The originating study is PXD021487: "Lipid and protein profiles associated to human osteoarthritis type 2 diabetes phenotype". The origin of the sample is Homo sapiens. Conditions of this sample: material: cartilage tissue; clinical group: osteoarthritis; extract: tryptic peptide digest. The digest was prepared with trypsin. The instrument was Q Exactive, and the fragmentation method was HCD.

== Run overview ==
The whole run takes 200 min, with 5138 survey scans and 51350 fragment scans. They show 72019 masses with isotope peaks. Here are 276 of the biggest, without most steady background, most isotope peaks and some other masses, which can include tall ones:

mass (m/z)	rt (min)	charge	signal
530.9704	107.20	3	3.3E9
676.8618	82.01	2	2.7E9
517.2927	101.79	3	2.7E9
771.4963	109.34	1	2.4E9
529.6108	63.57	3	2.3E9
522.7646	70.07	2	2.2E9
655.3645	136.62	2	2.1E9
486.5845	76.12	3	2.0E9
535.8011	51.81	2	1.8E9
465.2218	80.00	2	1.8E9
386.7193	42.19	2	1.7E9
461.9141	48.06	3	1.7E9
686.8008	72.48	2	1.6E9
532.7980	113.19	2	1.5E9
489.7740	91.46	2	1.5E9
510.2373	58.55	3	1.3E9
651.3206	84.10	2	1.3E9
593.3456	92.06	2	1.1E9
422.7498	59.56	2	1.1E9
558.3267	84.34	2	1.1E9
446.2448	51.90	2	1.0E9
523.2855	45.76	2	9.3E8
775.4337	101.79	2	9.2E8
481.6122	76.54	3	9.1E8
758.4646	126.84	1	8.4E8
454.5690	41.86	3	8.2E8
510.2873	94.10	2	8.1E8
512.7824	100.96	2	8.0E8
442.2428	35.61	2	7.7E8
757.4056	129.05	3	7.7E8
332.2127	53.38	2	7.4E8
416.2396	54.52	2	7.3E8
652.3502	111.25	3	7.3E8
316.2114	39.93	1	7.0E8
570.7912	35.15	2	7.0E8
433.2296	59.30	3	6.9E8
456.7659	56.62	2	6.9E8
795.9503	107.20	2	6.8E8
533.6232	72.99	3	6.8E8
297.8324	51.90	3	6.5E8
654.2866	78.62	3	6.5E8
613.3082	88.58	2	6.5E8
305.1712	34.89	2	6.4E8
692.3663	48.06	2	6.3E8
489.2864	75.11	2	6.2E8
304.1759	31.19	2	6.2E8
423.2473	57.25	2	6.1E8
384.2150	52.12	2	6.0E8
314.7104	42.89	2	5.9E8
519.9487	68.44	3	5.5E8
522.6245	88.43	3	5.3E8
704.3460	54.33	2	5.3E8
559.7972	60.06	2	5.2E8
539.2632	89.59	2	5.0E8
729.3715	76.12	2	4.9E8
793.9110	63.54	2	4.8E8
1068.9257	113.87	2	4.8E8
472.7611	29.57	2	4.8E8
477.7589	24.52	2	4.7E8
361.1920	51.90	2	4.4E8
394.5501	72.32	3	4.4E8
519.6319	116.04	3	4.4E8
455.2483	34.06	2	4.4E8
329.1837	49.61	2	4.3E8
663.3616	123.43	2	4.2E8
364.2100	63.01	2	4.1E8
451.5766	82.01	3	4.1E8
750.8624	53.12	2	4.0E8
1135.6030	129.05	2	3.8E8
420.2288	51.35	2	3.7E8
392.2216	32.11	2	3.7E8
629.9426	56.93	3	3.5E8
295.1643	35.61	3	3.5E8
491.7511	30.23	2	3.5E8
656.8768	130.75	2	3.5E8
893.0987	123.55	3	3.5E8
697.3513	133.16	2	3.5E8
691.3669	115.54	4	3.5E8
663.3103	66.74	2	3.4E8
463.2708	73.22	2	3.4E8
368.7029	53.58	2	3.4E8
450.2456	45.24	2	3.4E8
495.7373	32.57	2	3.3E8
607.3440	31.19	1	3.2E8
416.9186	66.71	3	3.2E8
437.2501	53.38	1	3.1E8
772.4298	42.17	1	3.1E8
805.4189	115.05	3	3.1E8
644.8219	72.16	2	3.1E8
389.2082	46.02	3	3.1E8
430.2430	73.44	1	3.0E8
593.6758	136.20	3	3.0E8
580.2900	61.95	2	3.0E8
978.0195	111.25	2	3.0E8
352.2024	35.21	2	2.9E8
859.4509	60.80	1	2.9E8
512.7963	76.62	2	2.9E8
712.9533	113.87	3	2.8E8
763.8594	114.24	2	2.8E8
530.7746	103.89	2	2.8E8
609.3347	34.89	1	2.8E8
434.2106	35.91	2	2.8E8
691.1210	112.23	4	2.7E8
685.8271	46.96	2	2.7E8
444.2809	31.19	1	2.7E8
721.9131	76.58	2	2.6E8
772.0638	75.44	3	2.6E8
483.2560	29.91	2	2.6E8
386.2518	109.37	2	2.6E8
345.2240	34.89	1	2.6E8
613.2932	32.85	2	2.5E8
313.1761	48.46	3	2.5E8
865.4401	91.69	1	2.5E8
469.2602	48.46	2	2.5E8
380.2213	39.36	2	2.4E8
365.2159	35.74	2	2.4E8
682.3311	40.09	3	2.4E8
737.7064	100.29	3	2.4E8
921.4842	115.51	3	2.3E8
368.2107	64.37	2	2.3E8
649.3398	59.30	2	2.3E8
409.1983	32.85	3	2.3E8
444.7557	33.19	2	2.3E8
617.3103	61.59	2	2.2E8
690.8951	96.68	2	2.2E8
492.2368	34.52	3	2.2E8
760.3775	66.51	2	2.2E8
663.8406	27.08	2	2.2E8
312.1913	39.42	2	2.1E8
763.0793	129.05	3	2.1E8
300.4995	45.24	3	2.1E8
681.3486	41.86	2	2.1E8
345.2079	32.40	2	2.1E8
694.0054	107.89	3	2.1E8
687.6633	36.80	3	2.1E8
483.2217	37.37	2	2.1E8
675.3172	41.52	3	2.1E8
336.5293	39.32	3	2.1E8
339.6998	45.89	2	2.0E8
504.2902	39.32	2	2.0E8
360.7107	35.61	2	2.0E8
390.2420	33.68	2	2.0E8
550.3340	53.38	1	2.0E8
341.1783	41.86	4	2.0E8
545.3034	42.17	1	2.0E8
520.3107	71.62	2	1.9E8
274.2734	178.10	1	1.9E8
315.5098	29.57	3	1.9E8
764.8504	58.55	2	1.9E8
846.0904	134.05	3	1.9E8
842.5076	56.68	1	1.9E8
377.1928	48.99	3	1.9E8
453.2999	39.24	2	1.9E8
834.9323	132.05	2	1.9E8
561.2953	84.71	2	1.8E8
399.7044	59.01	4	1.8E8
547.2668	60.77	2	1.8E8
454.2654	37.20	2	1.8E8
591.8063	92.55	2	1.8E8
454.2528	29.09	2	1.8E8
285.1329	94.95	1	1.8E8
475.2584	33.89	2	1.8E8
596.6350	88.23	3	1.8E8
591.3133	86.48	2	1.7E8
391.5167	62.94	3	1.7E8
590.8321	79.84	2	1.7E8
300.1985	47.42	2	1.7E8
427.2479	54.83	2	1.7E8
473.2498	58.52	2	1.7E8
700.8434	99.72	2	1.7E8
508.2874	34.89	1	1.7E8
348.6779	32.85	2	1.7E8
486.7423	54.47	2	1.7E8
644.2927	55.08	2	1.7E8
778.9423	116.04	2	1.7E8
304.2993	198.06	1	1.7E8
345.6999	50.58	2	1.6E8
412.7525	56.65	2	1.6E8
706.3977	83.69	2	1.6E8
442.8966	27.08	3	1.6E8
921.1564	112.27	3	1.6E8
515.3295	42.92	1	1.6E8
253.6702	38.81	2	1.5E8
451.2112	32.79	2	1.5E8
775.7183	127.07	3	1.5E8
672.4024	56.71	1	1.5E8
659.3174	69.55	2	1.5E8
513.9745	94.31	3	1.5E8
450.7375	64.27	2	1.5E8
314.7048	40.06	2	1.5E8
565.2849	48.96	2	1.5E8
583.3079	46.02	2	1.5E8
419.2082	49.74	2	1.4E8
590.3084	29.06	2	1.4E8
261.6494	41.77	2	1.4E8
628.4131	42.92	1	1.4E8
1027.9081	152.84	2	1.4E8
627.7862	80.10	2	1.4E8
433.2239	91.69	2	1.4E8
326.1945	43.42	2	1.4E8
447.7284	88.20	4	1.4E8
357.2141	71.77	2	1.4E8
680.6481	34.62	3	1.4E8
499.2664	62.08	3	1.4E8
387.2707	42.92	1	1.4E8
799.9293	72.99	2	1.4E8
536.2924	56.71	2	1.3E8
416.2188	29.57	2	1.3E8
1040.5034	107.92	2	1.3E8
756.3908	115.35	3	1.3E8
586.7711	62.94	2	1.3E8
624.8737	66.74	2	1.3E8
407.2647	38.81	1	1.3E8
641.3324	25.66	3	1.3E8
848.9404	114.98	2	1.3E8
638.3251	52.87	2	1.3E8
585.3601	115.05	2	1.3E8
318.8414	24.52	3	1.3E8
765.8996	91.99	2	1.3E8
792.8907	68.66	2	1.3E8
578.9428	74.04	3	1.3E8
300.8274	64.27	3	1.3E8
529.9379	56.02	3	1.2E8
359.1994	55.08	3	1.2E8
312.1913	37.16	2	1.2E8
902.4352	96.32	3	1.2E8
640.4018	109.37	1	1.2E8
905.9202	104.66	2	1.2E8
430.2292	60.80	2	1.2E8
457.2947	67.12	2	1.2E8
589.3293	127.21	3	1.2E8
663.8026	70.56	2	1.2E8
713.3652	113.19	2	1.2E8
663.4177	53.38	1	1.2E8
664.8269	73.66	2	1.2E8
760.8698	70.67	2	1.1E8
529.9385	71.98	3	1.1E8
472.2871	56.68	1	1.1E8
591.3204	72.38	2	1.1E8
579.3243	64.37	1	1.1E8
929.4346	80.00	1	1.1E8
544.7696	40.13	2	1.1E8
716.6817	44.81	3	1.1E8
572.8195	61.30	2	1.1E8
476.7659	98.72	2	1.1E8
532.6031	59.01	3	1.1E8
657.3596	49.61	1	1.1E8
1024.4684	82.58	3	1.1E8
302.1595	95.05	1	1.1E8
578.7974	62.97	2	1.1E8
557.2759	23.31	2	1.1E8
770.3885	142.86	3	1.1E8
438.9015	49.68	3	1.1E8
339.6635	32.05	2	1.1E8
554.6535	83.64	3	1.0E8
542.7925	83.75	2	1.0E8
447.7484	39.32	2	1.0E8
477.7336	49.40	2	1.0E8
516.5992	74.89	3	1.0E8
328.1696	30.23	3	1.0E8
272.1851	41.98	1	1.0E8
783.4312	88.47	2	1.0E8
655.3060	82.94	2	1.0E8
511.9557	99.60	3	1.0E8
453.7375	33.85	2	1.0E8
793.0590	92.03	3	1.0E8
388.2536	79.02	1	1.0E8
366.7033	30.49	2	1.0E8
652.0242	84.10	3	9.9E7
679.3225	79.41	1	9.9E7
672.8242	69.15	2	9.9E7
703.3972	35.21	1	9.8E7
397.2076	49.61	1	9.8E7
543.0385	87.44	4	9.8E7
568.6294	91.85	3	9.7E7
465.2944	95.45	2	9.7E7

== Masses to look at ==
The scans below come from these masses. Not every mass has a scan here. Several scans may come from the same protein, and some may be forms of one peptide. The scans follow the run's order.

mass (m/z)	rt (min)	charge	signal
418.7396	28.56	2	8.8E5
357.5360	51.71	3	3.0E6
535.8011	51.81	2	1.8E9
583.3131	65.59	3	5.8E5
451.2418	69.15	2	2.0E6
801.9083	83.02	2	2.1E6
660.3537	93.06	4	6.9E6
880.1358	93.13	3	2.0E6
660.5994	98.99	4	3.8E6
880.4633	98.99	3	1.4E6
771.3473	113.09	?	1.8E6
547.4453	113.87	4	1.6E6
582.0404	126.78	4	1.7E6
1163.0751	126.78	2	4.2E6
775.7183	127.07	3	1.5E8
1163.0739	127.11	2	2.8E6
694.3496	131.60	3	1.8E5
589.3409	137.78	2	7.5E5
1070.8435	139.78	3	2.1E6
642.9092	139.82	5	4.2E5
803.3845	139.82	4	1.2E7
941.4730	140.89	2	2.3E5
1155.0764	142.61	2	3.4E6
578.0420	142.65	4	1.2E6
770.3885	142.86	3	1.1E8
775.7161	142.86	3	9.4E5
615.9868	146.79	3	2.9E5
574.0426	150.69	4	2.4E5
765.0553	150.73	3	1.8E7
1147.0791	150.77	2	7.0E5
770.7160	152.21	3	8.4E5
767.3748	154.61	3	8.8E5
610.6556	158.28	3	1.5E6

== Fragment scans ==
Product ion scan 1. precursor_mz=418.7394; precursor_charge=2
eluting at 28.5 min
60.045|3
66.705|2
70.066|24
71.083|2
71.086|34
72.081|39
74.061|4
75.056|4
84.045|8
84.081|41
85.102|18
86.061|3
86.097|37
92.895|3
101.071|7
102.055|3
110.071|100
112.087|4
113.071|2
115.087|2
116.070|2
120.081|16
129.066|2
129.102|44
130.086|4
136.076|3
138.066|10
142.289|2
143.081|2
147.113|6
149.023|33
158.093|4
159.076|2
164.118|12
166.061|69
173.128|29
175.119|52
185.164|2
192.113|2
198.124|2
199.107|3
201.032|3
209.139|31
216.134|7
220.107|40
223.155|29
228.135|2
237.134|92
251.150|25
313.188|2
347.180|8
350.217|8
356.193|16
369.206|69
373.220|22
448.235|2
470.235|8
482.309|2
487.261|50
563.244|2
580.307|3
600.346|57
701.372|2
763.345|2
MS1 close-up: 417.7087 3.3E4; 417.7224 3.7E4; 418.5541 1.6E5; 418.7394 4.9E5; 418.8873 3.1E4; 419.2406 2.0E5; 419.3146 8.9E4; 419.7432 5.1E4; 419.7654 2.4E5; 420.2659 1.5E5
Peak labels: 175.119 is y1 | 373.220 is y3 | 487.261 is y4 | 600.346 is y5 | 369.206 is y6^2 | 237.134 is b2 | 350.217 is b3 | 158.093 is y1-17 | 356.193 is y3-17 | 470.235 is y4-17 | 209.139 is a2 | 199.107 is int PT | 223.155 is int HL-28 | 228.135 is int LN | 251.150 is int HL | 70.066 is imm P | 72.081 is imm V | 74.061 is imm T | 86.097 is imm L/I | 110.071 is imm H | 112.087 is imm R-17
Candidate: VHLNPTR
How sure: very high
Also possible: none in contention
Protein: Cartilage intermediate layer protein 2 (CILP2, Q8IUL8)

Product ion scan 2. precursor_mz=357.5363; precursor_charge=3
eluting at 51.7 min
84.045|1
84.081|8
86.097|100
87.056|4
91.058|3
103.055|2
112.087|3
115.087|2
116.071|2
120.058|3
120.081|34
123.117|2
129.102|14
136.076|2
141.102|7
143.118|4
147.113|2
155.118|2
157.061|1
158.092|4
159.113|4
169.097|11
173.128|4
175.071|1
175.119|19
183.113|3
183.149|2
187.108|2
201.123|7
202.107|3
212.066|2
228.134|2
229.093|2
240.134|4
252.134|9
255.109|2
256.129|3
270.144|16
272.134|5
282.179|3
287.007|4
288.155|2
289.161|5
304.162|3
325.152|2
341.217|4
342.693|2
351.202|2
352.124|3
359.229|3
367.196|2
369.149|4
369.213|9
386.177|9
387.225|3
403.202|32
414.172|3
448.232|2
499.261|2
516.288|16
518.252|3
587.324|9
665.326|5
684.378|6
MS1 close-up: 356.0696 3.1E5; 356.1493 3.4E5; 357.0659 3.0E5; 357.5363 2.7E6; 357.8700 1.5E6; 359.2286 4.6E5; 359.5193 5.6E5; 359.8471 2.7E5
Peak labels: 175.119 is y1 | 289.161 is y2 | 403.202 is y3 | 202.107 is y3^2 | 516.288 is y4 | 587.324 is y5 | 684.378 is y6 | 342.693 is y6^2 | 201.123 is b2 | 288.155 is b3 | 387.225 is b4 | 158.092 is y1-17 | 272.134 is y2-17 | 386.177 is y3-17 | 499.261 is y4-17 | 183.113 is b2-18 | 270.144 is b3-18 | 369.213 is b4-18 | 173.128 is a2 | 359.229 is a4 | 141.102 is int PA-28 | 157.061 is int SS-18 | 159.113 is int SV-28 | 169.097 is int PA | 175.071 is int SS | 187.108 is int SV | 228.134 is int IN | 229.093 is int NN | 282.179 is int PAI | 86.097 is imm L/I | 87.056 is imm N | 112.087 is imm R-17
Candidate: ISSVPAINNR
How sure: very high
Also possible: none in contention
Protein: Prolargin (PRELP, P51888)

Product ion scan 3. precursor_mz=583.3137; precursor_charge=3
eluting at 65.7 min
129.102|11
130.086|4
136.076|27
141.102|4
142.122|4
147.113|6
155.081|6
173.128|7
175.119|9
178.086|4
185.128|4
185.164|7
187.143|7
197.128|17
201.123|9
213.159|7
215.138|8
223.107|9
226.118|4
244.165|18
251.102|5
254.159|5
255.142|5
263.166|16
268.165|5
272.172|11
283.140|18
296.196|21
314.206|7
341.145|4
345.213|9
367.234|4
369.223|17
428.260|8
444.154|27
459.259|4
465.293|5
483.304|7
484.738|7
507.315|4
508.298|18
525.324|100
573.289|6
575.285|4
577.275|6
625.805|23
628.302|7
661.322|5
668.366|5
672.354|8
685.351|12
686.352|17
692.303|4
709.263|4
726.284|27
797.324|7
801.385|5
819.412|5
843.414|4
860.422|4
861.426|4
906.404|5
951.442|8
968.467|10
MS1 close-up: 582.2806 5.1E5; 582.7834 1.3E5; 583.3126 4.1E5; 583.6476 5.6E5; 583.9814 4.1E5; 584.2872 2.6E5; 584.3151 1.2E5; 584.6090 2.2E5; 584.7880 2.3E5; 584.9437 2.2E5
Peak labels: 175.119 is y1 | 272.172 is y2 | 525.324 is y4 | 263.166 is y4^2 | 968.467 is y8 | 484.738 is y8^2 | 577.275 is y10^2 | 625.805 is y11^2 | 661.322 is y12^2 | 215.138 is b2 | 314.206 is b3 | 254.159 is y2-18 | 255.142 is y2-17 | 507.315 is y4-18 | 508.298 is y4-17 | 951.442 is y8-17 | 197.128 is b2-18 | 296.196 is b3-18 | 187.143 is a2 | 155.081 is int PG | 173.128 is int TV-28 | 185.128 is int LA | 185.164 is int VL-28 | 201.123 is int TV | 213.159 is int VL | 226.118 is int QP | 283.140 is int PGQ | 444.154 is int PAC(cam)D
Candidate: LTVLAPGQPAC(cam)DPRPR
How sure: very high
Also possible: none in contention
Protein: Cartilage intermediate layer protein 2 (CILP2, Q8IUL8)

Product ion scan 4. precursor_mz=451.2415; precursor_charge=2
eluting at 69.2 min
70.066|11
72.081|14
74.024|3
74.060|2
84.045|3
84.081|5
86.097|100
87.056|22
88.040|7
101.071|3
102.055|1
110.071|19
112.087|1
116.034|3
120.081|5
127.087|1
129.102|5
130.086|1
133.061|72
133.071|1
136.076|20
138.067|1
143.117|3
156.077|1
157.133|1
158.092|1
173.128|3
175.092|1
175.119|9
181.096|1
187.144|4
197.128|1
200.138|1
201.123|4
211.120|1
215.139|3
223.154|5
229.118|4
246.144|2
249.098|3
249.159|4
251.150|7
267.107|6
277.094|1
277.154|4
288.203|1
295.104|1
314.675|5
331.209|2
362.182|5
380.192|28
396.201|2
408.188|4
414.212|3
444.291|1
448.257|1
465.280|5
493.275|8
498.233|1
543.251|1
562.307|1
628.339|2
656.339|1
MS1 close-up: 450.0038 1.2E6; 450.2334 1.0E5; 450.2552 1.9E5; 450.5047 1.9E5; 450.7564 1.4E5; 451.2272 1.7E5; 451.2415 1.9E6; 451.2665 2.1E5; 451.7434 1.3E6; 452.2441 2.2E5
Peak labels: 133.061 is y1 | 246.144 is y2 | 380.192 is b3 | 493.275 is b4 | 656.339 is b5 | 116.034 is y1-17 | 229.118 is y2-17 | 362.182 is b3-18 | 215.139 is a2 | 465.280 is a4 | 628.339 is a5 | 223.154 is int HL-28 | 249.098 is int EH-18 | 249.159 is int LY-28 | 251.150 is int HL | 267.107 is int EH | 277.154 is int LY | 414.212 is int HLY | 543.251 is int EHLY | 84.045 is imm E-18 | 86.097 is imm L/I | 87.056 is imm N | 102.055 is imm E | 110.071 is imm H | 136.076 is imm Y
Candidate: LEHLYLN
How sure: high
Also possible: none in contention
Protein: Prolargin (PRELP, P51888)

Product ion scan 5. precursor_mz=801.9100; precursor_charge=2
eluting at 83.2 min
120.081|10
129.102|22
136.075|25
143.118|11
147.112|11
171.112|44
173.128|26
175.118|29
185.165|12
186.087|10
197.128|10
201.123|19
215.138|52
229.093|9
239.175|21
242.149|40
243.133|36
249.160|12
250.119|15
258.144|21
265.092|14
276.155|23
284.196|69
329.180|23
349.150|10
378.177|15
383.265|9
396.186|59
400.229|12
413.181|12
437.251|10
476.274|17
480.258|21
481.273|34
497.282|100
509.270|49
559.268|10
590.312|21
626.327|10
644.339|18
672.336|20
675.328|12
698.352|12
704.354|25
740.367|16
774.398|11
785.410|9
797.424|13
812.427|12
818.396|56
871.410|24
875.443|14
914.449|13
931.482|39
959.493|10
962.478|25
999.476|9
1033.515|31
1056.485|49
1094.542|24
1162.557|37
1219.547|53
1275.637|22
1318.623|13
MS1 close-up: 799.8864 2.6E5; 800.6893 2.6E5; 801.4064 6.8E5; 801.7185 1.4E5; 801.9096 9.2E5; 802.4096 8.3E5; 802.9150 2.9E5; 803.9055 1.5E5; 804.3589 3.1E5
Peak labels: 147.112 is y1 | 276.155 is y2 | 476.274 is y4 | 590.312 is y5 | 704.354 is y6 | 818.396 is y7 | 931.482 is y8 | 1094.542 is y9 | 243.133 is b2 | 396.186 is b3 | 509.270 is b4 | 672.336 is b5 | 785.410 is b6 | 129.102 is y1-18 | 258.144 is y2-18 | 914.449 is y8-17 | 378.177 is b3-18 | 215.138 is a2 | 481.273 is a4 | 644.339 is a5 | 136.075 is imm Y
Candidate: LEH(ox)LYLNNNSIEK
How sure: high
Also possible: none in contention
Protein: Prolargin (PRELP, P51888)

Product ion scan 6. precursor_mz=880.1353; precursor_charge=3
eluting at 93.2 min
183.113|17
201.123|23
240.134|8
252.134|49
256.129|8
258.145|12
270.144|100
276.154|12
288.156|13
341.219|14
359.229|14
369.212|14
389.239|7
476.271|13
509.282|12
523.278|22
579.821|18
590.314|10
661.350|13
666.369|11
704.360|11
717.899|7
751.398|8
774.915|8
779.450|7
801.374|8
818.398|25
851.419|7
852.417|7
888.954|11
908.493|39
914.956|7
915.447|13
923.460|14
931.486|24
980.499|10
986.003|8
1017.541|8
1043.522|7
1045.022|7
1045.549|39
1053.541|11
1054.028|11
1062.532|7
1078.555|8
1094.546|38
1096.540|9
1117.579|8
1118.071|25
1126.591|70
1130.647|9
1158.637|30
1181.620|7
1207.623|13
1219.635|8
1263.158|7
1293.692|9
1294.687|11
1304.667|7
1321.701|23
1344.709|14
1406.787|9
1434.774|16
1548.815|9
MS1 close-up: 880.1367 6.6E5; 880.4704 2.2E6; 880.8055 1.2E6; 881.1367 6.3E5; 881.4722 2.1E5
Compared with scan 2, the neutral mass is about 1567.80 Da heavier. The peaks in common include scan 2's b2 and b3. Moved by the same mass, divided by the ion's charge: that scan's y3^2 to 986.003 (y16^2 here), y6^2 to 1126.591 (y19^2 here).
Peak labels: 276.154 is y2 | 389.239 is y3 | 476.271 is y4 | 590.314 is y5 | 704.360 is y6 | 818.398 is y7 | 931.486 is y8 | 1094.546 is y9 | 1207.623 is y10 | 986.003 is y16^2 | 1126.591 is y19^2 | 1219.635 is y21^2 | 1263.158 is y22^2 | 201.123 is b2 | 288.156 is b3 | 258.145 is y2-18 | 801.374 is y7-17 | 1117.579 is y19-18^2 | 1118.071 is y19-17^2 | 183.113 is b2-18 | 270.144 is b3-18 | 369.212 is b4-18 | 666.369 is int PAINNR
Candidate: ISSVPAINNRLEHLYLNNNSIEK
How sure: very high
Also possible: none in contention
Protein: Prolargin (PRELP, P51888)

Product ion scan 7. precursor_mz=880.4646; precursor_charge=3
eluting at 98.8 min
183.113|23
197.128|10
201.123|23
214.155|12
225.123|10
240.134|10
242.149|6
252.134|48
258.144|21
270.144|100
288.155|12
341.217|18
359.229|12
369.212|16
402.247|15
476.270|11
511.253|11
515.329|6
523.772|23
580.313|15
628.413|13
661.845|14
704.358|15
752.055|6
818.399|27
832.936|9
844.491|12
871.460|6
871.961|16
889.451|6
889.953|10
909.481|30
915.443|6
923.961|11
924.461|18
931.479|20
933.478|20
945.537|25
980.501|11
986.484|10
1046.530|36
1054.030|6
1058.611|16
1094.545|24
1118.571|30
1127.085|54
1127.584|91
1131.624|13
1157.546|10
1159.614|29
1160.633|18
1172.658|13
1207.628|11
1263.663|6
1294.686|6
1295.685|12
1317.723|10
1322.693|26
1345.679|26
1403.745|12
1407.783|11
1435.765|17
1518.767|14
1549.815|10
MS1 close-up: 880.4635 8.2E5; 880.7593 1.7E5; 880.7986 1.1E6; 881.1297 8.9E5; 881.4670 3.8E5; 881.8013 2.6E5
Against scan 6, this peptide measures about 0.99 Da heavier. Recurring here: scan 6's b2, b3, y4, y6, y7, y8, y9 and y10. Shifted by that mass, divided by the ion's charge: scan 6's y19^2 to 1127.085.
Peak labels: 476.270 is y4 | 704.358 is y6 | 818.399 is y7 | 931.479 is y8 | 1094.545 is y9 | 1207.628 is y10 | 871.961 is y14^2 | 1127.085 is y19^2 | 201.123 is b2 | 288.155 is b3 | 1295.685 is b12 | 258.144 is y2-18 | 1118.571 is y19-17^2 | 183.113 is b2-18 | 270.144 is b3-18 | 369.212 is b4-18 | 511.253 is int PAINN(deam) | 1127.584 is y19^2 iso1
Candidate: ISSVPAINN(deam)RLEHLYLNNNSIEK
How sure: high
Also possible: ISSVPAIN(deam)NRLEHLYLNNNSIEK - very low
Protein: Prolargin (PRELP, P51888)

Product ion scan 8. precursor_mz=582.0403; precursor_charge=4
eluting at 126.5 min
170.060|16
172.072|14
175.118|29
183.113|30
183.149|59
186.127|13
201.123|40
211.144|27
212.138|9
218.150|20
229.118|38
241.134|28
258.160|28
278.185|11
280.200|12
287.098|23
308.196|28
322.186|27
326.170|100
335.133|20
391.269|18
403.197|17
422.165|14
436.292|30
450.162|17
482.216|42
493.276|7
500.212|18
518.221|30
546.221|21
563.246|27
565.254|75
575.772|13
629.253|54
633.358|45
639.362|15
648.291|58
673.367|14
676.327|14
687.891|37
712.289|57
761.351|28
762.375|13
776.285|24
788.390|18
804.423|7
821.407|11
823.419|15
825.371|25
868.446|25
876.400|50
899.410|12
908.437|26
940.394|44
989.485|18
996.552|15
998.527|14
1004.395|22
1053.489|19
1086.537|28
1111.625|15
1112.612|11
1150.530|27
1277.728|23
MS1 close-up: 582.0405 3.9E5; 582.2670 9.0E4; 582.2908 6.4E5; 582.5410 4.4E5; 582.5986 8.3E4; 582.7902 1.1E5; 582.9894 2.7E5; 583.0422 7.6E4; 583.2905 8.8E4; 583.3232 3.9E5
Peak labels: 175.118 is y1 | 322.186 is y2 | 482.216 is y3 | 629.253 is y4 | 776.285 is y5 | 1004.395 is y7 | 229.118 is b2 | 563.246 is b5 | 676.327 is b6 | 804.423 is b7 | 998.527 is b9 | 565.254 is y4-64 | 712.289 is y5-64 | 825.371 is y6-64 | 940.394 is y7-64 | 1053.489 is y8-64 | 1150.530 is y9-64 | 546.221 is b5-17 | 201.123 is a2 | 287.098 is int DGN | 308.196 is int PPI | 326.170 is int PLD | 335.133 is int GNY | 436.292 is int LKPP | 450.162 is int DGNY | 633.358 is int PPIPLD
Candidate: LDGNYLKPPIPLDLM(ox)M(ox)C(cam)FR
How sure: very high
Also possible: none in contention
Protein: Prolargin (PRELP, P51888)

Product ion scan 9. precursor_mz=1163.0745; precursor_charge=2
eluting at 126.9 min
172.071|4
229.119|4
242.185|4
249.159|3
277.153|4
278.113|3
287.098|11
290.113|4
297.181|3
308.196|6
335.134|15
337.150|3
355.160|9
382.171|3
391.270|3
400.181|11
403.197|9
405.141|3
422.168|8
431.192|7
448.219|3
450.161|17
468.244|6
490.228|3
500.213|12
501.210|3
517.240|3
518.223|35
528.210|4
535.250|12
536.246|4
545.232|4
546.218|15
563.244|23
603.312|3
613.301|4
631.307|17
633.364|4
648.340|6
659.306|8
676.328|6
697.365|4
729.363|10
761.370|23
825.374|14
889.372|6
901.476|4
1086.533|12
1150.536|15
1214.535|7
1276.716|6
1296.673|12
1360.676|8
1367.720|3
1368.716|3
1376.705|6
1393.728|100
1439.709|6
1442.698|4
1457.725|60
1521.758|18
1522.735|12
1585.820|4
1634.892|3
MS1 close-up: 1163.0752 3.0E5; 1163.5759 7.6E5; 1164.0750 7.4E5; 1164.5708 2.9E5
The same neutral mass as scan 8, at another charge and at about the same time. Shared peaks include scan 8's b2, b5 and b6.
Peak labels: 889.372 is y6 | 1214.535 is y9 | 761.370 is y12^2 | 229.119 is b2 | 400.181 is b4 | 563.244 is b5 | 676.328 is b6 | 901.476 is b8 | 825.374 is y6-64 | 1150.536 is y9-64 | 1360.676 is y11-64 | 1457.725 is y12-64 | 729.363 is y12-64^2 | 1585.820 is y13-64 | 382.171 is b4-18 | 545.232 is b5-18 | 546.218 is b5-17 | 659.306 is b6-17 | 535.250 is a5
Candidate: LDGNYLKPPIPLDLM(ox)M(ox)C(cam)FR
How sure: high
Also possible: none in contention
Protein: Prolargin (PRELP, P51888)

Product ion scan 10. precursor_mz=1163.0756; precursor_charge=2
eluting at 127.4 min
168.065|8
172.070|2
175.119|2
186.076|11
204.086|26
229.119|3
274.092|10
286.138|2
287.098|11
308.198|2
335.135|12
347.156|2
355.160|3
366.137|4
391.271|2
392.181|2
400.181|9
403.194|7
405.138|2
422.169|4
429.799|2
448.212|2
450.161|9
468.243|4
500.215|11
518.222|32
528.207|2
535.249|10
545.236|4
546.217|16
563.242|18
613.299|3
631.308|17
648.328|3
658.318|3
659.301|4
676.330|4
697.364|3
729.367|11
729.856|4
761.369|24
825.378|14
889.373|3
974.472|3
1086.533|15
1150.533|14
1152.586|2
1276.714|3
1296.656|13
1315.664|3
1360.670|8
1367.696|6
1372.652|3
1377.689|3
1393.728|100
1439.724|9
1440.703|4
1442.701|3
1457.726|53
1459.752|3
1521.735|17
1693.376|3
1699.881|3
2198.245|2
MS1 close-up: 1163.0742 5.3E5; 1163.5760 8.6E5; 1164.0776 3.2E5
The same precursor as scan 9. Recurring here: scan 9's b2, b4, b5, b6, y6 and y12^2.
Peak labels: 175.119 is y1 | 889.373 is y6 | 1521.735 is y12 | 761.369 is y12^2 | 229.119 is b2 | 286.138 is b3 | 400.181 is b4 | 563.242 is b5 | 676.330 is b6 | 825.378 is y6-64 | 1150.533 is y9-64 | 1360.670 is y11-64 | 1457.726 is y12-64 | 729.367 is y12-64^2 | 545.236 is b5-18 | 546.217 is b5-17 | 658.318 is b6-18 | 659.301 is b6-17 | 535.249 is a5
Candidate: LDGNYLKPPIPLDLM(ox)M(ox)C(cam)FR
How sure: high
Also possible: none in contention
Protein: Prolargin (PRELP, P51888)

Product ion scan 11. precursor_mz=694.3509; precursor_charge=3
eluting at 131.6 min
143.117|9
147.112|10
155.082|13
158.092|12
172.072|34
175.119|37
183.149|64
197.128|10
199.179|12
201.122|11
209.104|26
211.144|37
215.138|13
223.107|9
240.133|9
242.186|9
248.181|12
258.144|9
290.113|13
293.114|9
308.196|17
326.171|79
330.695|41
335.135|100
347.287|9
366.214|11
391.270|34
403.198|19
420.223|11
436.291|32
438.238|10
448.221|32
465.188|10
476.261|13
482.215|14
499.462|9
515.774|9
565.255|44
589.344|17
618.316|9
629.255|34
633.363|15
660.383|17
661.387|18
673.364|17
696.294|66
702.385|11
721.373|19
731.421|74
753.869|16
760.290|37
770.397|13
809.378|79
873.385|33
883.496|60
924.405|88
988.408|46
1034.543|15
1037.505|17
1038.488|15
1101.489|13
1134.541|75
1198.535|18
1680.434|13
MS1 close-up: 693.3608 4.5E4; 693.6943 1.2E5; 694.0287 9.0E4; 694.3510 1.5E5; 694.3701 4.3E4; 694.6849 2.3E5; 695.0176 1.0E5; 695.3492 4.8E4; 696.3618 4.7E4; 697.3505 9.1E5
Against scan 8, this peptide measures about 244.10 Da lighter. Recurring here: that scan's y1, y3 and y4. Shifted by that mass: scan 8's y7 to 760.290 (y5 here).
Peak labels: 175.119 is y1 | 482.215 is y3 | 629.255 is y4 | 760.290 is y5 | 873.385 is y6 | 988.408 is y7 | 1101.489 is y8 | 1198.535 is y9 | 172.072 is b2 | 335.135 is b3 | 448.221 is b4 | 673.364 is b6 | 883.496 is b8 | 661.387 is b12^2 | 158.092 is y1-17 | 465.188 is y3-17 | 565.255 is y4-64 | 696.294 is y5-64 | 809.378 is y6-64 | 924.405 is y7-64 | 1134.541 is y9-64 | 420.223 is a4 | 308.196 is int PPI | 326.171 is int PLD | 436.291 is int LKPP | 633.363 is int PPIPLD
Candidate: GNYLKPPIPLDLMM(ox)C(cam)FR
How sure: high
Also possible: none in contention
Protein: Prolargin (PRELP, P51888)

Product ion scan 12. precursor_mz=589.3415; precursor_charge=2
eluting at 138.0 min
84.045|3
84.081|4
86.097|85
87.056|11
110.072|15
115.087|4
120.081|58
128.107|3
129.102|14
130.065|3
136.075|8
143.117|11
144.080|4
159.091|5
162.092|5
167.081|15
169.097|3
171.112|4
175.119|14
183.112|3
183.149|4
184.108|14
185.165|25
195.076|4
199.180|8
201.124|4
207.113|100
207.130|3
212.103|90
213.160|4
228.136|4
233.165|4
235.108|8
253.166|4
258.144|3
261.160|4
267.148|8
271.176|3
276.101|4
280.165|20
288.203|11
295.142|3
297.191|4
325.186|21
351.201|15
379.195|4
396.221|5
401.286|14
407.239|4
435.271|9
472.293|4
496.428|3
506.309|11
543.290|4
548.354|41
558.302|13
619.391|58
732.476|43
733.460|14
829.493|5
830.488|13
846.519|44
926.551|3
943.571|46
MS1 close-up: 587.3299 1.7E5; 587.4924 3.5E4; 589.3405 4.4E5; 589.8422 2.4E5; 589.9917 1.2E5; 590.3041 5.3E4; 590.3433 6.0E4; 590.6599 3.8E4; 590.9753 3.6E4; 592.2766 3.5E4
Peak labels: 288.203 is y2 | 401.286 is y3 | 548.354 is y4 | 619.391 is y5 | 732.476 is y6 | 846.519 is y7 | 943.571 is y8 | 472.293 is y8^2 | 235.108 is b2 | 271.176 is y2-17 | 829.493 is y7-17 | 926.551 is y8-17 | 207.113 is a2 | 184.108 is int PN-28 | 212.103 is int PN | 228.136 is int NL | 233.165 is int FI-28 | 261.160 is int FI | 325.186 is int PNL | 396.221 is int PNLA | 543.290 is int PNLAF | 86.097 is imm L/I | 87.056 is imm N | 120.081 is imm F
Candidate: SFPNLAFIRL
How sure: very high
Also possible: none in contention
Protein: Prolargin (PRELP, P51888)

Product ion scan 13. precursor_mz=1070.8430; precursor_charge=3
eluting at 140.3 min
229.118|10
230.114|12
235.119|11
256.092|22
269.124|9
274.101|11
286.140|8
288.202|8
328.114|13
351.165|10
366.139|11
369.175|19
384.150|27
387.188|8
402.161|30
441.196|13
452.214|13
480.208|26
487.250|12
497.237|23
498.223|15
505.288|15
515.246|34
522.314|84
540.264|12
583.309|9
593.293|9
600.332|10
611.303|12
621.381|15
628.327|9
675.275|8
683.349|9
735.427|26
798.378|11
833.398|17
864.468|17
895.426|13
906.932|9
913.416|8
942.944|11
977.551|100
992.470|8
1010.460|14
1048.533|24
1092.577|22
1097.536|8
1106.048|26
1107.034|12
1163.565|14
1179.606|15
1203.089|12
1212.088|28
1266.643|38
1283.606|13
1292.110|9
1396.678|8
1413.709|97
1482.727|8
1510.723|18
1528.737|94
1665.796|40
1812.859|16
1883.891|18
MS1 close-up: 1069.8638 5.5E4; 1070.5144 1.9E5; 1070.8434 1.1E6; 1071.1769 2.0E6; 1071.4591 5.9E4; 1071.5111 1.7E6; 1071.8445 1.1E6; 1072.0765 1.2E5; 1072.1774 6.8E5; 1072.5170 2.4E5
Peak labels: 288.202 is y2 | 522.314 is y4 | 621.381 is y5 | 735.427 is y6 | 864.468 is y7 | 977.551 is y8 | 1092.577 is y9 | 1179.606 is y10 | 1266.643 is y11 | 1413.709 is y12 | 1528.737 is y13 | 1665.796 is y14 | 833.398 is y14^2 | 1812.859 is y15 | 906.932 is y15^2 | 1883.891 is y16 | 1048.533 is y18^2 | 1106.048 is y19^2 | 229.118 is b2 | 286.140 is b3 | 387.188 is b4 | 515.246 is b5 | 628.327 is b6 | 505.288 is y4-17 | 1396.678 is y12-17 | 1510.723 is y13-18 | 1097.536 is y19-17^2 | 1203.089 is y21-17^2 | 369.175 is b4-18 | 497.237 is b5-18 | 498.223 is b5-17 | 611.303 is b6-17 | 487.250 is a5 | 600.332 is a6 | 230.114 is int TQ | 235.119 is int PH | 256.092 is int N(deam)GT-18 | 274.101 is int N(deam)GT | 402.161 is int N(deam)GTQ
Candidate: IN(deam)GTQIC(cam)PNDLVAFHDFSSDLENVPHLR isolated at M+1
How sure: high
Also possible: none in contention
Protein: Prolargin (PRELP, P51888)

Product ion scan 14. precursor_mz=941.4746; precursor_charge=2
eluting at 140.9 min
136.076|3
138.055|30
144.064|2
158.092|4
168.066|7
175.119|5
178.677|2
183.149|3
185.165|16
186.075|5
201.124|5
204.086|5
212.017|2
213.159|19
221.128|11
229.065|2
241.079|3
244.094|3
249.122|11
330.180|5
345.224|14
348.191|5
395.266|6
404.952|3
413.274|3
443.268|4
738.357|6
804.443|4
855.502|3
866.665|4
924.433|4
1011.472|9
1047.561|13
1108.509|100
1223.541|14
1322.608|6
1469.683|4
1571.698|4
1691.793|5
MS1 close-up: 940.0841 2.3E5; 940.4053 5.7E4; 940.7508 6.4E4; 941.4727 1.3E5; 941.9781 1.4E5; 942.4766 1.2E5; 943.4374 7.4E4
Peak labels: 175.119 is y1 | 345.224 is y3 | 738.357 is y6 | 924.433 is y8 | 1011.472 is y9 | 1108.509 is y10 | 1223.541 is y11 | 1322.608 is y12 | 1469.683 is y13 | 213.159 is b2 | 413.274 is b4 | 158.092 is y1-17 | 395.266 is b4-18 | 185.165 is a2 | 201.124 is int VT | 221.128 is int TF-28 | 249.122 is int TF | 330.180 is int VTF-18 | 348.191 is int VTF
Candidate: LVVTFVDPSGEFMDAVR
How sure: very high
Also possible: none in contention
Protein: Cartilage intermediate layer protein 2 (CILP2, Q8IUL8)

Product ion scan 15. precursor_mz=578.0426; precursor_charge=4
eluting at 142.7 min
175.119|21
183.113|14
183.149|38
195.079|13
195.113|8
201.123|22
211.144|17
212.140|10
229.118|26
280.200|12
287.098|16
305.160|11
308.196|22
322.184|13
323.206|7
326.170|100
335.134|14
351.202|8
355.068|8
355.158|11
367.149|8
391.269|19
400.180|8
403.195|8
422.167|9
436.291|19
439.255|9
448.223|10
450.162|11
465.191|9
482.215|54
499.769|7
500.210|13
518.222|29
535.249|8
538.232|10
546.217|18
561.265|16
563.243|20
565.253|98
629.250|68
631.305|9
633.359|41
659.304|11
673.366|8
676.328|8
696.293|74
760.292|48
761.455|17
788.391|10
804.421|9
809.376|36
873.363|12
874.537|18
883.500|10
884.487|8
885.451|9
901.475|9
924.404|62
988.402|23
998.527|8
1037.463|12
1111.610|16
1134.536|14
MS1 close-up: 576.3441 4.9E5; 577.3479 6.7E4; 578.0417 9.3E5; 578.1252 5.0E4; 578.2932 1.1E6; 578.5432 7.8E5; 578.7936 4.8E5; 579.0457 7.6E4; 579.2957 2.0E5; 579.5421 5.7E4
Against scan 8, this peptide measures about 15.99 Da lighter. Recurring here: scan 8's b5, b6, b7, b9, y1, y2, y3 and y4. Moved by the same mass: scan 8's y5 to 760.292, y7 to 988.402.
Peak labels: 175.119 is y1 | 322.184 is y2 | 482.215 is y3 | 629.250 is y4 | 760.292 is y5 | 988.402 is y7 | 229.118 is b2 | 400.180 is b4 | 563.243 is b5 | 676.328 is b6 | 804.421 is b7 | 901.475 is b8 | 998.527 is b9 | 499.769 is b9^2 | 1111.610 is b10 | 305.160 is y2-17 | 465.191 is y3-17 | 565.253 is y4-64 | 696.293 is y5-64 | 809.376 is y6-64 | 924.404 is y7-64 | 1134.536 is y9-64 | 546.217 is b5-17 | 659.304 is b6-17 | 201.123 is a2 | 535.249 is a5 | 287.098 is int DGN | 308.196 is int PPI | 323.206 is int KPP | 326.170 is int PLD | 335.134 is int GNY | 436.291 is int LKPP | 439.255 is int IPLD | 450.162 is int DGNY | 633.359 is int PPIPLD
Candidate: LDGNYLKPPIPLDLMM(ox)C(cam)FR
How sure: very high
Also possible: none in contention
Protein: Prolargin (PRELP, P51888)

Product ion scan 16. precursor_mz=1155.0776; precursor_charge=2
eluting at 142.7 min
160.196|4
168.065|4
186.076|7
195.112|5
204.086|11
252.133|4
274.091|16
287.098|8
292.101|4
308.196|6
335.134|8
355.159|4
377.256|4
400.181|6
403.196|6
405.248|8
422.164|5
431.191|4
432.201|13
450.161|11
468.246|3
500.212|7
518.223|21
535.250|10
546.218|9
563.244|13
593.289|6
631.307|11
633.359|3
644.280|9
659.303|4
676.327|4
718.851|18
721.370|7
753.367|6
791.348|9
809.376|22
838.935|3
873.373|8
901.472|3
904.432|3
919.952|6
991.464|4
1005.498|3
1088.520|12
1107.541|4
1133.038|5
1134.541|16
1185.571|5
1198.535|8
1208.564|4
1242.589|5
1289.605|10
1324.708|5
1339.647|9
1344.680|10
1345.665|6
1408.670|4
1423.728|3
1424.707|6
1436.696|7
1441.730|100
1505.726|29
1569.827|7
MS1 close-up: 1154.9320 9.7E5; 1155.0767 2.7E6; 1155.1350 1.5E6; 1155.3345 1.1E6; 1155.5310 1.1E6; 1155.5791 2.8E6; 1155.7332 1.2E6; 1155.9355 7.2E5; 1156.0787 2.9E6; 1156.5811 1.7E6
Peak labels: 873.373 is y6 | 1198.535 is y9 | 1408.670 is y11 | 1505.726 is y12 | 753.367 is y12^2 | 400.181 is b4 | 563.244 is b5 | 676.327 is b6 | 901.472 is b8 | 809.376 is y6-64 | 1134.541 is y9-64 | 1344.680 is y11-64 | 1441.730 is y12-64 | 721.370 is y12-64^2 | 1569.827 is y13-64 | 546.218 is b5-17 | 659.303 is b6-17 | 535.250 is a5
Candidate: LDGNYLKPPIPLDLMM(ox)C(cam)FR
How sure: low
Also possible: LDGNYLKPPIPLDLM(ox)MC(cam)FR - low
Protein: Prolargin (PRELP, P51888)

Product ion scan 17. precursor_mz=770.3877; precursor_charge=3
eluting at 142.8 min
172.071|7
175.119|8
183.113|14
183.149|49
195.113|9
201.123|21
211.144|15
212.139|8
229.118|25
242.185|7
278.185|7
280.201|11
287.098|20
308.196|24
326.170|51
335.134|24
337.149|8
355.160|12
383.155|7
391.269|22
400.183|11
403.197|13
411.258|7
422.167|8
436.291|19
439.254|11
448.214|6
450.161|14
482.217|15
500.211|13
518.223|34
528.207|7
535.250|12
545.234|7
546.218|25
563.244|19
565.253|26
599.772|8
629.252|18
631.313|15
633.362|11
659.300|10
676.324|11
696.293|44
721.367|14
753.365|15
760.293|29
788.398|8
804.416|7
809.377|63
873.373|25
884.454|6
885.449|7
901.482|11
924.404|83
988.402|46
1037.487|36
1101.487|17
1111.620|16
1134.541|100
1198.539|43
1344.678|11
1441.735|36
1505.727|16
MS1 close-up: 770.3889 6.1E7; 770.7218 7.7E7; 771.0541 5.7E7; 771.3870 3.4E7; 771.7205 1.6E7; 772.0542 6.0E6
Same neutral mass as scan 15, in a different charge state and at about the same time. Recurring here: that scan's b7, b8, b10, y1, y3, y4, y5 and y7.
Peak labels: 175.119 is y1 | 482.217 is y3 | 629.252 is y4 | 760.293 is y5 | 873.373 is y6 | 988.402 is y7 | 1101.487 is y8 | 1198.539 is y9 | 599.772 is y9^2 | 1505.727 is y12 | 753.365 is y12^2 | 229.118 is b2 | 400.183 is b4 | 563.244 is b5 | 676.324 is b6 | 804.416 is b7 | 901.482 is b8 | 1111.620 is b10 | 565.253 is y4-64 | 696.293 is y5-64 | 809.377 is y6-64 | 924.404 is y7-64 | 1037.487 is y8-64 | 1134.541 is y9-64 | 1344.678 is y11-64 | 1441.735 is y12-64 | 721.367 is y12-64^2 | 383.155 is b4-17 | 545.234 is b5-18 | 546.218 is b5-17 | 659.300 is b6-17 | 884.454 is b8-17 | 201.123 is a2 | 535.250 is a5 | 287.098 is int DGN | 308.196 is int PPI | 326.170 is int PLD | 335.134 is int GNY | 436.291 is int LKPP | 439.254 is int IPLD | 448.214 is int GNYL | 450.161 is int DGNY | 633.362 is int PPIPLD
Candidate: LDGNYLKPPIPLDLMM(ox)C(cam)FR
How sure: high
Also possible: none in contention
Protein: Prolargin (PRELP, P51888)

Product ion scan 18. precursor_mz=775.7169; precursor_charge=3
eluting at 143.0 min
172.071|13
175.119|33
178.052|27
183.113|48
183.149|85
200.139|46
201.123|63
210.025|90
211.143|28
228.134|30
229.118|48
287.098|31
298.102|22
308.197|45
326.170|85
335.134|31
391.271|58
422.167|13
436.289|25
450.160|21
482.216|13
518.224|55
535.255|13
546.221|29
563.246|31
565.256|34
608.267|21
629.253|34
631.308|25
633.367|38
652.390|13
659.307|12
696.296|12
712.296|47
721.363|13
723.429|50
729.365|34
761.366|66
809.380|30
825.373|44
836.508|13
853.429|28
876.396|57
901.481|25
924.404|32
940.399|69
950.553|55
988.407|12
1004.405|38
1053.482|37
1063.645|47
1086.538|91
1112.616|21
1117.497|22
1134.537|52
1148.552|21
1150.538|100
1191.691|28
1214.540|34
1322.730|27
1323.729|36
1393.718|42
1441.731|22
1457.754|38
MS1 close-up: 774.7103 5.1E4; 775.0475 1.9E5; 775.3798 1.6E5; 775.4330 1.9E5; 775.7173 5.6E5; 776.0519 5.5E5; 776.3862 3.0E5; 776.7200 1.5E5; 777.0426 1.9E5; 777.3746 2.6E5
The same neutral mass as scan 8, in a different charge state, but 16 min later. The peaks in common include that scan's b2, b5, y1, y3, y4 and y7.
Peak labels: 175.119 is y1 | 482.216 is y3 | 629.253 is y4 | 1004.405 is y7 | 1117.497 is y8 | 1214.540 is y9 | 761.366 is y12^2 | 229.118 is b2 | 563.246 is b5 | 901.481 is b8 | 565.256 is y4-64 | 825.373 is y6-64 | 940.399 is y7-64 | 1053.482 is y8-64 | 1150.538 is y9-64 | 729.365 is y12-64^2 | 546.221 is b5-17 | 659.307 is b6-17 | 201.123 is a2 | 535.255 is a5
Candidate: LDGNYLKPPIPLDLM(ox)M(ox)C(cam)FR
How sure: very high
Also possible: none in contention
Protein: Prolargin (PRELP, P51888)

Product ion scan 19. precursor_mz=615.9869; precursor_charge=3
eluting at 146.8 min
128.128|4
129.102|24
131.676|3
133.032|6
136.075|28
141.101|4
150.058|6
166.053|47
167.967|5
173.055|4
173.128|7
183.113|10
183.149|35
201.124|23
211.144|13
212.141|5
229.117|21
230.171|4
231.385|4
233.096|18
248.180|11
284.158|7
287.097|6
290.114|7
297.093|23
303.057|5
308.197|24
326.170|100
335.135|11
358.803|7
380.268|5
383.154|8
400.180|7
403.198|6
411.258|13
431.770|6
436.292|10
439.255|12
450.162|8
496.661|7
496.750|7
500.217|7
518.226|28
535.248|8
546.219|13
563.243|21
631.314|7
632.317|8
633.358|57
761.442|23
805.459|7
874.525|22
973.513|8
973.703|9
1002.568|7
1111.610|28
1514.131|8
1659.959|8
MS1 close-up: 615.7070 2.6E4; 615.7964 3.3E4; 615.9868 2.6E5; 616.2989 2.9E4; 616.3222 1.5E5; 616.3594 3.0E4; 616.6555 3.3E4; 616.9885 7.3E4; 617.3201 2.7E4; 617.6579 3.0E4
Compared with scan 17, the neutral mass is about 463.20 Da lighter. Recurring here: that scan's b2, b4, b5 and b10. Shifted by that mass: scan 17's y4 to 166.053 (y1 here), y5 to 297.093 (y2 here).
Peak labels: 166.053 is y1 | 297.093 is y2 | 229.117 is b2 | 400.180 is b4 | 563.243 is b5 | 1111.610 is b10 | 233.096 is y2-64 | 383.154 is b4-17 | 546.219 is b5-17 | 201.124 is a2 | 535.248 is a5 | 287.097 is int DGN | 308.197 is int PPI | 326.170 is int PLD | 335.135 is int GNY | 436.292 is int LKPP | 439.255 is int IPLD | 450.162 is int DGNY | 633.358 is int PPIPLD | 136.075 is imm Y
Candidate: LDGNYLKPPIPLDLMM(ox)
How sure: moderate
Also possible: LDGNYLKPPIPLDLM(ox)M - very low
Protein: Prolargin (PRELP, P51888)

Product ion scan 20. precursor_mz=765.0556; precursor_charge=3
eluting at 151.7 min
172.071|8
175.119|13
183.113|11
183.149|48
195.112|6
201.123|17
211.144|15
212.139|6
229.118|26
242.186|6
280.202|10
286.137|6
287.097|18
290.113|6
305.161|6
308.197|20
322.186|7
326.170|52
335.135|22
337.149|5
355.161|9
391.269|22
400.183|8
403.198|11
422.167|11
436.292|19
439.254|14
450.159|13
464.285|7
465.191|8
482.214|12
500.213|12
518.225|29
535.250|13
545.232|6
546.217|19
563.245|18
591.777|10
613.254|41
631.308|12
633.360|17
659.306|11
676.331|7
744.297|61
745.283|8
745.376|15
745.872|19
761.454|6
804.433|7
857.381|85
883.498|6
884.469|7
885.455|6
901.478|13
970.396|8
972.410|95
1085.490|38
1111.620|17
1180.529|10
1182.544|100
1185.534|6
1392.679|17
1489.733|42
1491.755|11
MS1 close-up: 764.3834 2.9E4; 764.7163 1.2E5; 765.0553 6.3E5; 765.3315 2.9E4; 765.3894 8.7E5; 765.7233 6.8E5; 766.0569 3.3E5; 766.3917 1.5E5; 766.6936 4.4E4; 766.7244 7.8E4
Against scan 17, the neutral mass is about 16.00 Da lighter. The peaks in common include scan 17's b4, b5, b6, b7, b8, b10, y1 and y3. Moved by the same mass: scan 17's y4 to 613.254, y5 to 744.297, y6 to 857.381, y7 to 972.410, y8 to 1085.490.
Peak labels: 175.119 is y1 | 322.186 is y2 | 482.214 is y3 | 613.254 is y4 | 744.297 is y5 | 857.381 is y6 | 972.410 is y7 | 1085.490 is y8 | 1182.544 is y9 | 591.777 is y9^2 | 1392.679 is y11 | 1489.733 is y12 | 745.376 is y12^2 | 229.118 is b2 | 286.137 is b3 | 400.183 is b4 | 563.245 is b5 | 676.331 is b6 | 804.433 is b7 | 901.478 is b8 | 1111.620 is b10 | 305.161 is y2-17 | 465.191 is y3-17 | 545.232 is b5-18 | 546.217 is b5-17 | 659.306 is b6-17 | 201.123 is a2 | 535.250 is a5 | 172.071 is int GN | 183.149 is int PI-28 | 195.112 is int PP | 211.144 is int PI | 242.186 is int LK | 287.097 is int DGN | 308.197 is int PPI | 326.170 is int PLD | 335.135 is int GNY | 436.292 is int LKPP | 439.254 is int IPLD | 450.159 is int DGNY | 633.360 is int PPIPLD | 745.872 is y12^2 iso1
Candidate: LDGNYLKPPIPLDLMMC(cam)FR
How sure: very high
Also possible: none in contention
Protein: Prolargin (PRELP, P51888)

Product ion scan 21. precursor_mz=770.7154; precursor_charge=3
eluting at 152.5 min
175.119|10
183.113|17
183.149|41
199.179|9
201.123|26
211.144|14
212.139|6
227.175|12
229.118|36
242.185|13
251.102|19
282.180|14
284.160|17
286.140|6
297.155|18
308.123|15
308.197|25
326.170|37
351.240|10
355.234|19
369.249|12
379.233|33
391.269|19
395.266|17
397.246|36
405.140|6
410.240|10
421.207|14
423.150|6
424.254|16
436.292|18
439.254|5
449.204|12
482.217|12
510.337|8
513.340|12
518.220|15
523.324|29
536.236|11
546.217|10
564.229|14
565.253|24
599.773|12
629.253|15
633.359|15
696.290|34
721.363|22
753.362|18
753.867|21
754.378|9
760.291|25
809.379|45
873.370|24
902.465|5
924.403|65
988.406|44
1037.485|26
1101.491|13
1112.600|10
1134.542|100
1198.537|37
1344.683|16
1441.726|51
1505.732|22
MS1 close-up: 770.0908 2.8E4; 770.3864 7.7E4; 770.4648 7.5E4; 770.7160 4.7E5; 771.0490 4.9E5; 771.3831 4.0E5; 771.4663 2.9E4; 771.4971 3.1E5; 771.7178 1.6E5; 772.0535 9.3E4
Relative to scan 15, this peptide measures about 0.98 Da heavier. The peaks in common include scan 15's b2, y1, y3, y4, y5 and y7. Shifted by that mass: scan 15's b5 to 564.229, b8 to 902.465, b10 to 1112.600.
Peak labels: 175.119 is y1 | 482.217 is y3 | 629.253 is y4 | 760.291 is y5 | 873.370 is y6 | 988.406 is y7 | 1101.491 is y8 | 1198.537 is y9 | 599.773 is y9^2 | 1505.732 is y12 | 753.362 is y12^2 | 229.118 is b2 | 286.140 is b3 | 564.229 is b5 | 902.465 is b8 | 1112.600 is b10 | 565.253 is y4-64 | 696.290 is y5-64 | 809.379 is y6-64 | 924.403 is y7-64 | 1037.485 is y8-64 | 1134.542 is y9-64 | 1344.683 is y11-64 | 1441.726 is y12-64 | 721.363 is y12-64^2 | 546.217 is b5-18 | 201.123 is a2 | 536.236 is a5 | 308.197 is int PPI | 326.170 is int PLD | 436.292 is int LKPP | 439.254 is int IPLD | 449.204 is int GN(deam)YL | 633.359 is int PPIPLD | 753.867 is y12^2 iso1
Candidate: LDGN(deam)YLKPPIPLDLMM(ox)C(cam)FR
How sure: high
Also possible: none in contention
Protein: Prolargin (PRELP, P51888)

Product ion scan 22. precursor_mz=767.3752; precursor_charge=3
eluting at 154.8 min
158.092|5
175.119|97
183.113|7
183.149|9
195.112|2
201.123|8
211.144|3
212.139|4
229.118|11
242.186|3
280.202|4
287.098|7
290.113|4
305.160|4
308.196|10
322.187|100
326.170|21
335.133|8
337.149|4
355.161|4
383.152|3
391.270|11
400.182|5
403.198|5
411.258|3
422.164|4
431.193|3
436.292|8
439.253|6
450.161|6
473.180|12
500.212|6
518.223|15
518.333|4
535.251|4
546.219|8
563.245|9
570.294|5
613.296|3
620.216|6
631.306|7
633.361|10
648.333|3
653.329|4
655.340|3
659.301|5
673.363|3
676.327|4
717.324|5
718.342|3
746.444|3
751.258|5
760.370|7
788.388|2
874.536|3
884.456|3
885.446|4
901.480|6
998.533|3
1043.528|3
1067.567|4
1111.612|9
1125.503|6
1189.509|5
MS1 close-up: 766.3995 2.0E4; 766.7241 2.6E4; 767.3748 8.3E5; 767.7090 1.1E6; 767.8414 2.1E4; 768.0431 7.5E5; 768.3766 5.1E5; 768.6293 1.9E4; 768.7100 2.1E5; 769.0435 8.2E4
Compared with scan 17, this peptide measures about 9.04 Da lighter. Shared peaks include scan 17's b2, b4, b5, b6, b8, b10 and y1. Shifted by that mass: that scan's y3 to 473.180, y4 to 620.216, y5 to 751.258, y9 to 1189.509.
Peak labels: 175.119 is y1 | 322.187 is y2 | 473.180 is y3 | 620.216 is y4 | 751.258 is y5 | 1189.509 is y9 | 229.118 is b2 | 400.182 is b4 | 563.245 is b5 | 676.327 is b6 | 901.480 is b8 | 998.533 is b9 | 1111.612 is b10 | 158.092 is y1-17 | 305.160 is y2-17 | 1125.503 is y9-64 | 383.152 is b4-17 | 546.219 is b5-17 | 659.301 is b6-17 | 884.456 is b8-17 | 201.123 is a2 | 535.251 is a5 | 648.333 is a6 | 183.149 is int PI-28 | 195.112 is int PP | 211.144 is int PI | 242.186 is int LK | 287.098 is int DGN | 308.196 is int PPI | 326.170 is int PLD | 335.133 is int GNY | 436.292 is int LKPP | 439.253 is int IPLD | 450.161 is int DGNY | 518.333 is int PPIPL | 570.294 is int PLDLM | 633.361 is int PPIPLD
Candidate: LDGNYLKPPIPLDLMM(ox)C(triox)FR
How sure: moderate
Also possible: LDGNYLKPPIPLDLM(ox)MC(triox)FR - very low
Protein: Prolargin (PRELP, P51888)

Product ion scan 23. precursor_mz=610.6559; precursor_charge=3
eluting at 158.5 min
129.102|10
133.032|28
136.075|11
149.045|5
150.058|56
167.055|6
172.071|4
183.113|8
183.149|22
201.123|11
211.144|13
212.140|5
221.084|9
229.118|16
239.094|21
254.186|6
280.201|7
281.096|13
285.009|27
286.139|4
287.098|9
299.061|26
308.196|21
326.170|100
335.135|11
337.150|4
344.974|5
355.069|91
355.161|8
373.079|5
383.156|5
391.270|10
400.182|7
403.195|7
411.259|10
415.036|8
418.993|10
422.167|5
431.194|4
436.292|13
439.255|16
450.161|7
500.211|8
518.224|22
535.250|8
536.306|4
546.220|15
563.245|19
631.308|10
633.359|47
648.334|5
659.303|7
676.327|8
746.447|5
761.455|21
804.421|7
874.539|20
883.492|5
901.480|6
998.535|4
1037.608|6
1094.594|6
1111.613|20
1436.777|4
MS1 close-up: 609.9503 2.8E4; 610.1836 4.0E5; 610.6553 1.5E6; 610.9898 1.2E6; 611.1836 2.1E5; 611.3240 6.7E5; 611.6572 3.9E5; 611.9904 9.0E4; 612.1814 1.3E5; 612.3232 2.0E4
Compared with scan 20, the neutral mass is about 463.20 Da lighter. The peaks in common include that scan's b2, b3, b4, b5, b6, b7, b8 and b10. Moved by the same mass: scan 20's y4 to 150.058 (y1 here), y5 to 281.096 (y2 here).
Peak labels: 150.058 is y1 | 281.096 is y2 | 229.118 is b2 | 286.139 is b3 | 400.182 is b4 | 563.245 is b5 | 676.327 is b6 | 804.421 is b7 | 901.480 is b8 | 998.535 is b9 | 1111.613 is b10 | 1436.777 is b13 | 383.156 is b4-17 | 546.220 is b5-17 | 659.303 is b6-17 | 1094.594 is b10-17 | 201.123 is a2 | 535.250 is a5 | 648.334 is a6 | 287.098 is int DGN | 308.196 is int PPI | 326.170 is int PLD | 335.135 is int GNY | 436.292 is int LKPP | 439.255 is int IPLD | 450.161 is int DGNY | 536.306 is int PIPLD | 633.359 is int PPIPLD | 136.075 is imm Y
Candidate: LDGNYLKPPIPLDLMM
How sure: very high
Also possible: none in contention
Protein: Prolargin (PRELP, P51888)

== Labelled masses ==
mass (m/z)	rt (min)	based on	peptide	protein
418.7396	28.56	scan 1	VHLNPTR	CILP2
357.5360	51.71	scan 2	ISSVPAINNR	PRELP
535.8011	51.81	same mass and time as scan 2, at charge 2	ISSVPAINNR	PRELP
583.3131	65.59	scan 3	LTVLAPGQPAC(cam)DPRPR	CILP2
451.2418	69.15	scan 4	LEHLYLN	PRELP
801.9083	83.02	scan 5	LEH(ox)LYLNNNSIEK	PRELP
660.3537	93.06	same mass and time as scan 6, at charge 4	ISSVPAINNRLEHLYLNNNSIEK	PRELP
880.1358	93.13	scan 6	ISSVPAINNRLEHLYLNNNSIEK	PRELP
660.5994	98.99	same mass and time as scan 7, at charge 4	ISSVPAINN(deam)RLEHLYLNNNSIEK (site uncertain)	PRELP
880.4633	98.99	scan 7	ISSVPAINN(deam)RLEHLYLNNNSIEK (site uncertain)	PRELP
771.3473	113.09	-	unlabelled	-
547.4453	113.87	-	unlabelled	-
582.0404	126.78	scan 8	LDGNYLKPPIPLDLM(ox)M(ox)C(cam)FR	PRELP
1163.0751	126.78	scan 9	LDGNYLKPPIPLDLM(ox)M(ox)C(cam)FR	PRELP
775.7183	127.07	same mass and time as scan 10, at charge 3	LDGNYLKPPIPLDLM(ox)M(ox)C(cam)FR	PRELP
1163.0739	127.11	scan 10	LDGNYLKPPIPLDLM(ox)M(ox)C(cam)FR	PRELP
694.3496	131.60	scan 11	GNYLKPPIPLDLMM(ox)C(cam)FR	PRELP
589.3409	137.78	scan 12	SFPNLAFIRL	PRELP
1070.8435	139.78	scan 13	IN(deam)GTQIC(cam)PNDLVAFHDFSSDLENVPHLR isolated at M+1	PRELP
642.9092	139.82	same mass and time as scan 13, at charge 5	IN(deam)GTQIC(cam)PNDLVAFHDFSSDLENVPHLR isolated at M+1	PRELP
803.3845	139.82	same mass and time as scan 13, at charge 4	IN(deam)GTQIC(cam)PNDLVAFHDFSSDLENVPHLR isolated at M+1	PRELP
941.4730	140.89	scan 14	LVVTFVDPSGEFMDAVR	CILP2
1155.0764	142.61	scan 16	LDGNYLKPPIPLDLMM(ox)C(cam)FR (site uncertain)	PRELP
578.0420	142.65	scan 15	LDGNYLKPPIPLDLMM(ox)C(cam)FR	PRELP
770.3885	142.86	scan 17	LDGNYLKPPIPLDLMM(ox)C(cam)FR	PRELP
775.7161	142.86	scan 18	LDGNYLKPPIPLDLM(ox)M(ox)C(cam)FR	PRELP
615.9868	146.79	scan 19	LDGNYLKPPIPLDLMM(ox) (site uncertain)	PRELP
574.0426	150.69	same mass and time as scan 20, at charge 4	LDGNYLKPPIPLDLMMC(cam)FR	PRELP
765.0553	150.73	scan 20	LDGNYLKPPIPLDLMMC(cam)FR	PRELP
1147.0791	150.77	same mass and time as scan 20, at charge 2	LDGNYLKPPIPLDLMMC(cam)FR	PRELP
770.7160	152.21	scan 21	LDGN(deam)YLKPPIPLDLMM(ox)C(cam)FR	PRELP
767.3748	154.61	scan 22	LDGNYLKPPIPLDLMM(ox)C(triox)FR (site uncertain)	PRELP
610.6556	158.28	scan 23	LDGNYLKPPIPLDLMM	PRELP

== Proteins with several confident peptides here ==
- Scans 1, 3 and 14: 3 peptides of Cartilage intermediate layer protein 2 (CILP2, Q8IUL8). These scans cover residues 113-119, 375-390 and 520-536 of its 1156 residues.
- Scans 2, 4, 5, 6, 7, 8, 9, 10, 11, 12, 13, 15, 16, 17, 18, 19, 20, 21, 22 and 23: 9 peptides of Prolargin (PRELP, P51888). These scans cover residues 264-273, 303-353 and 357-375 of its 382 residues.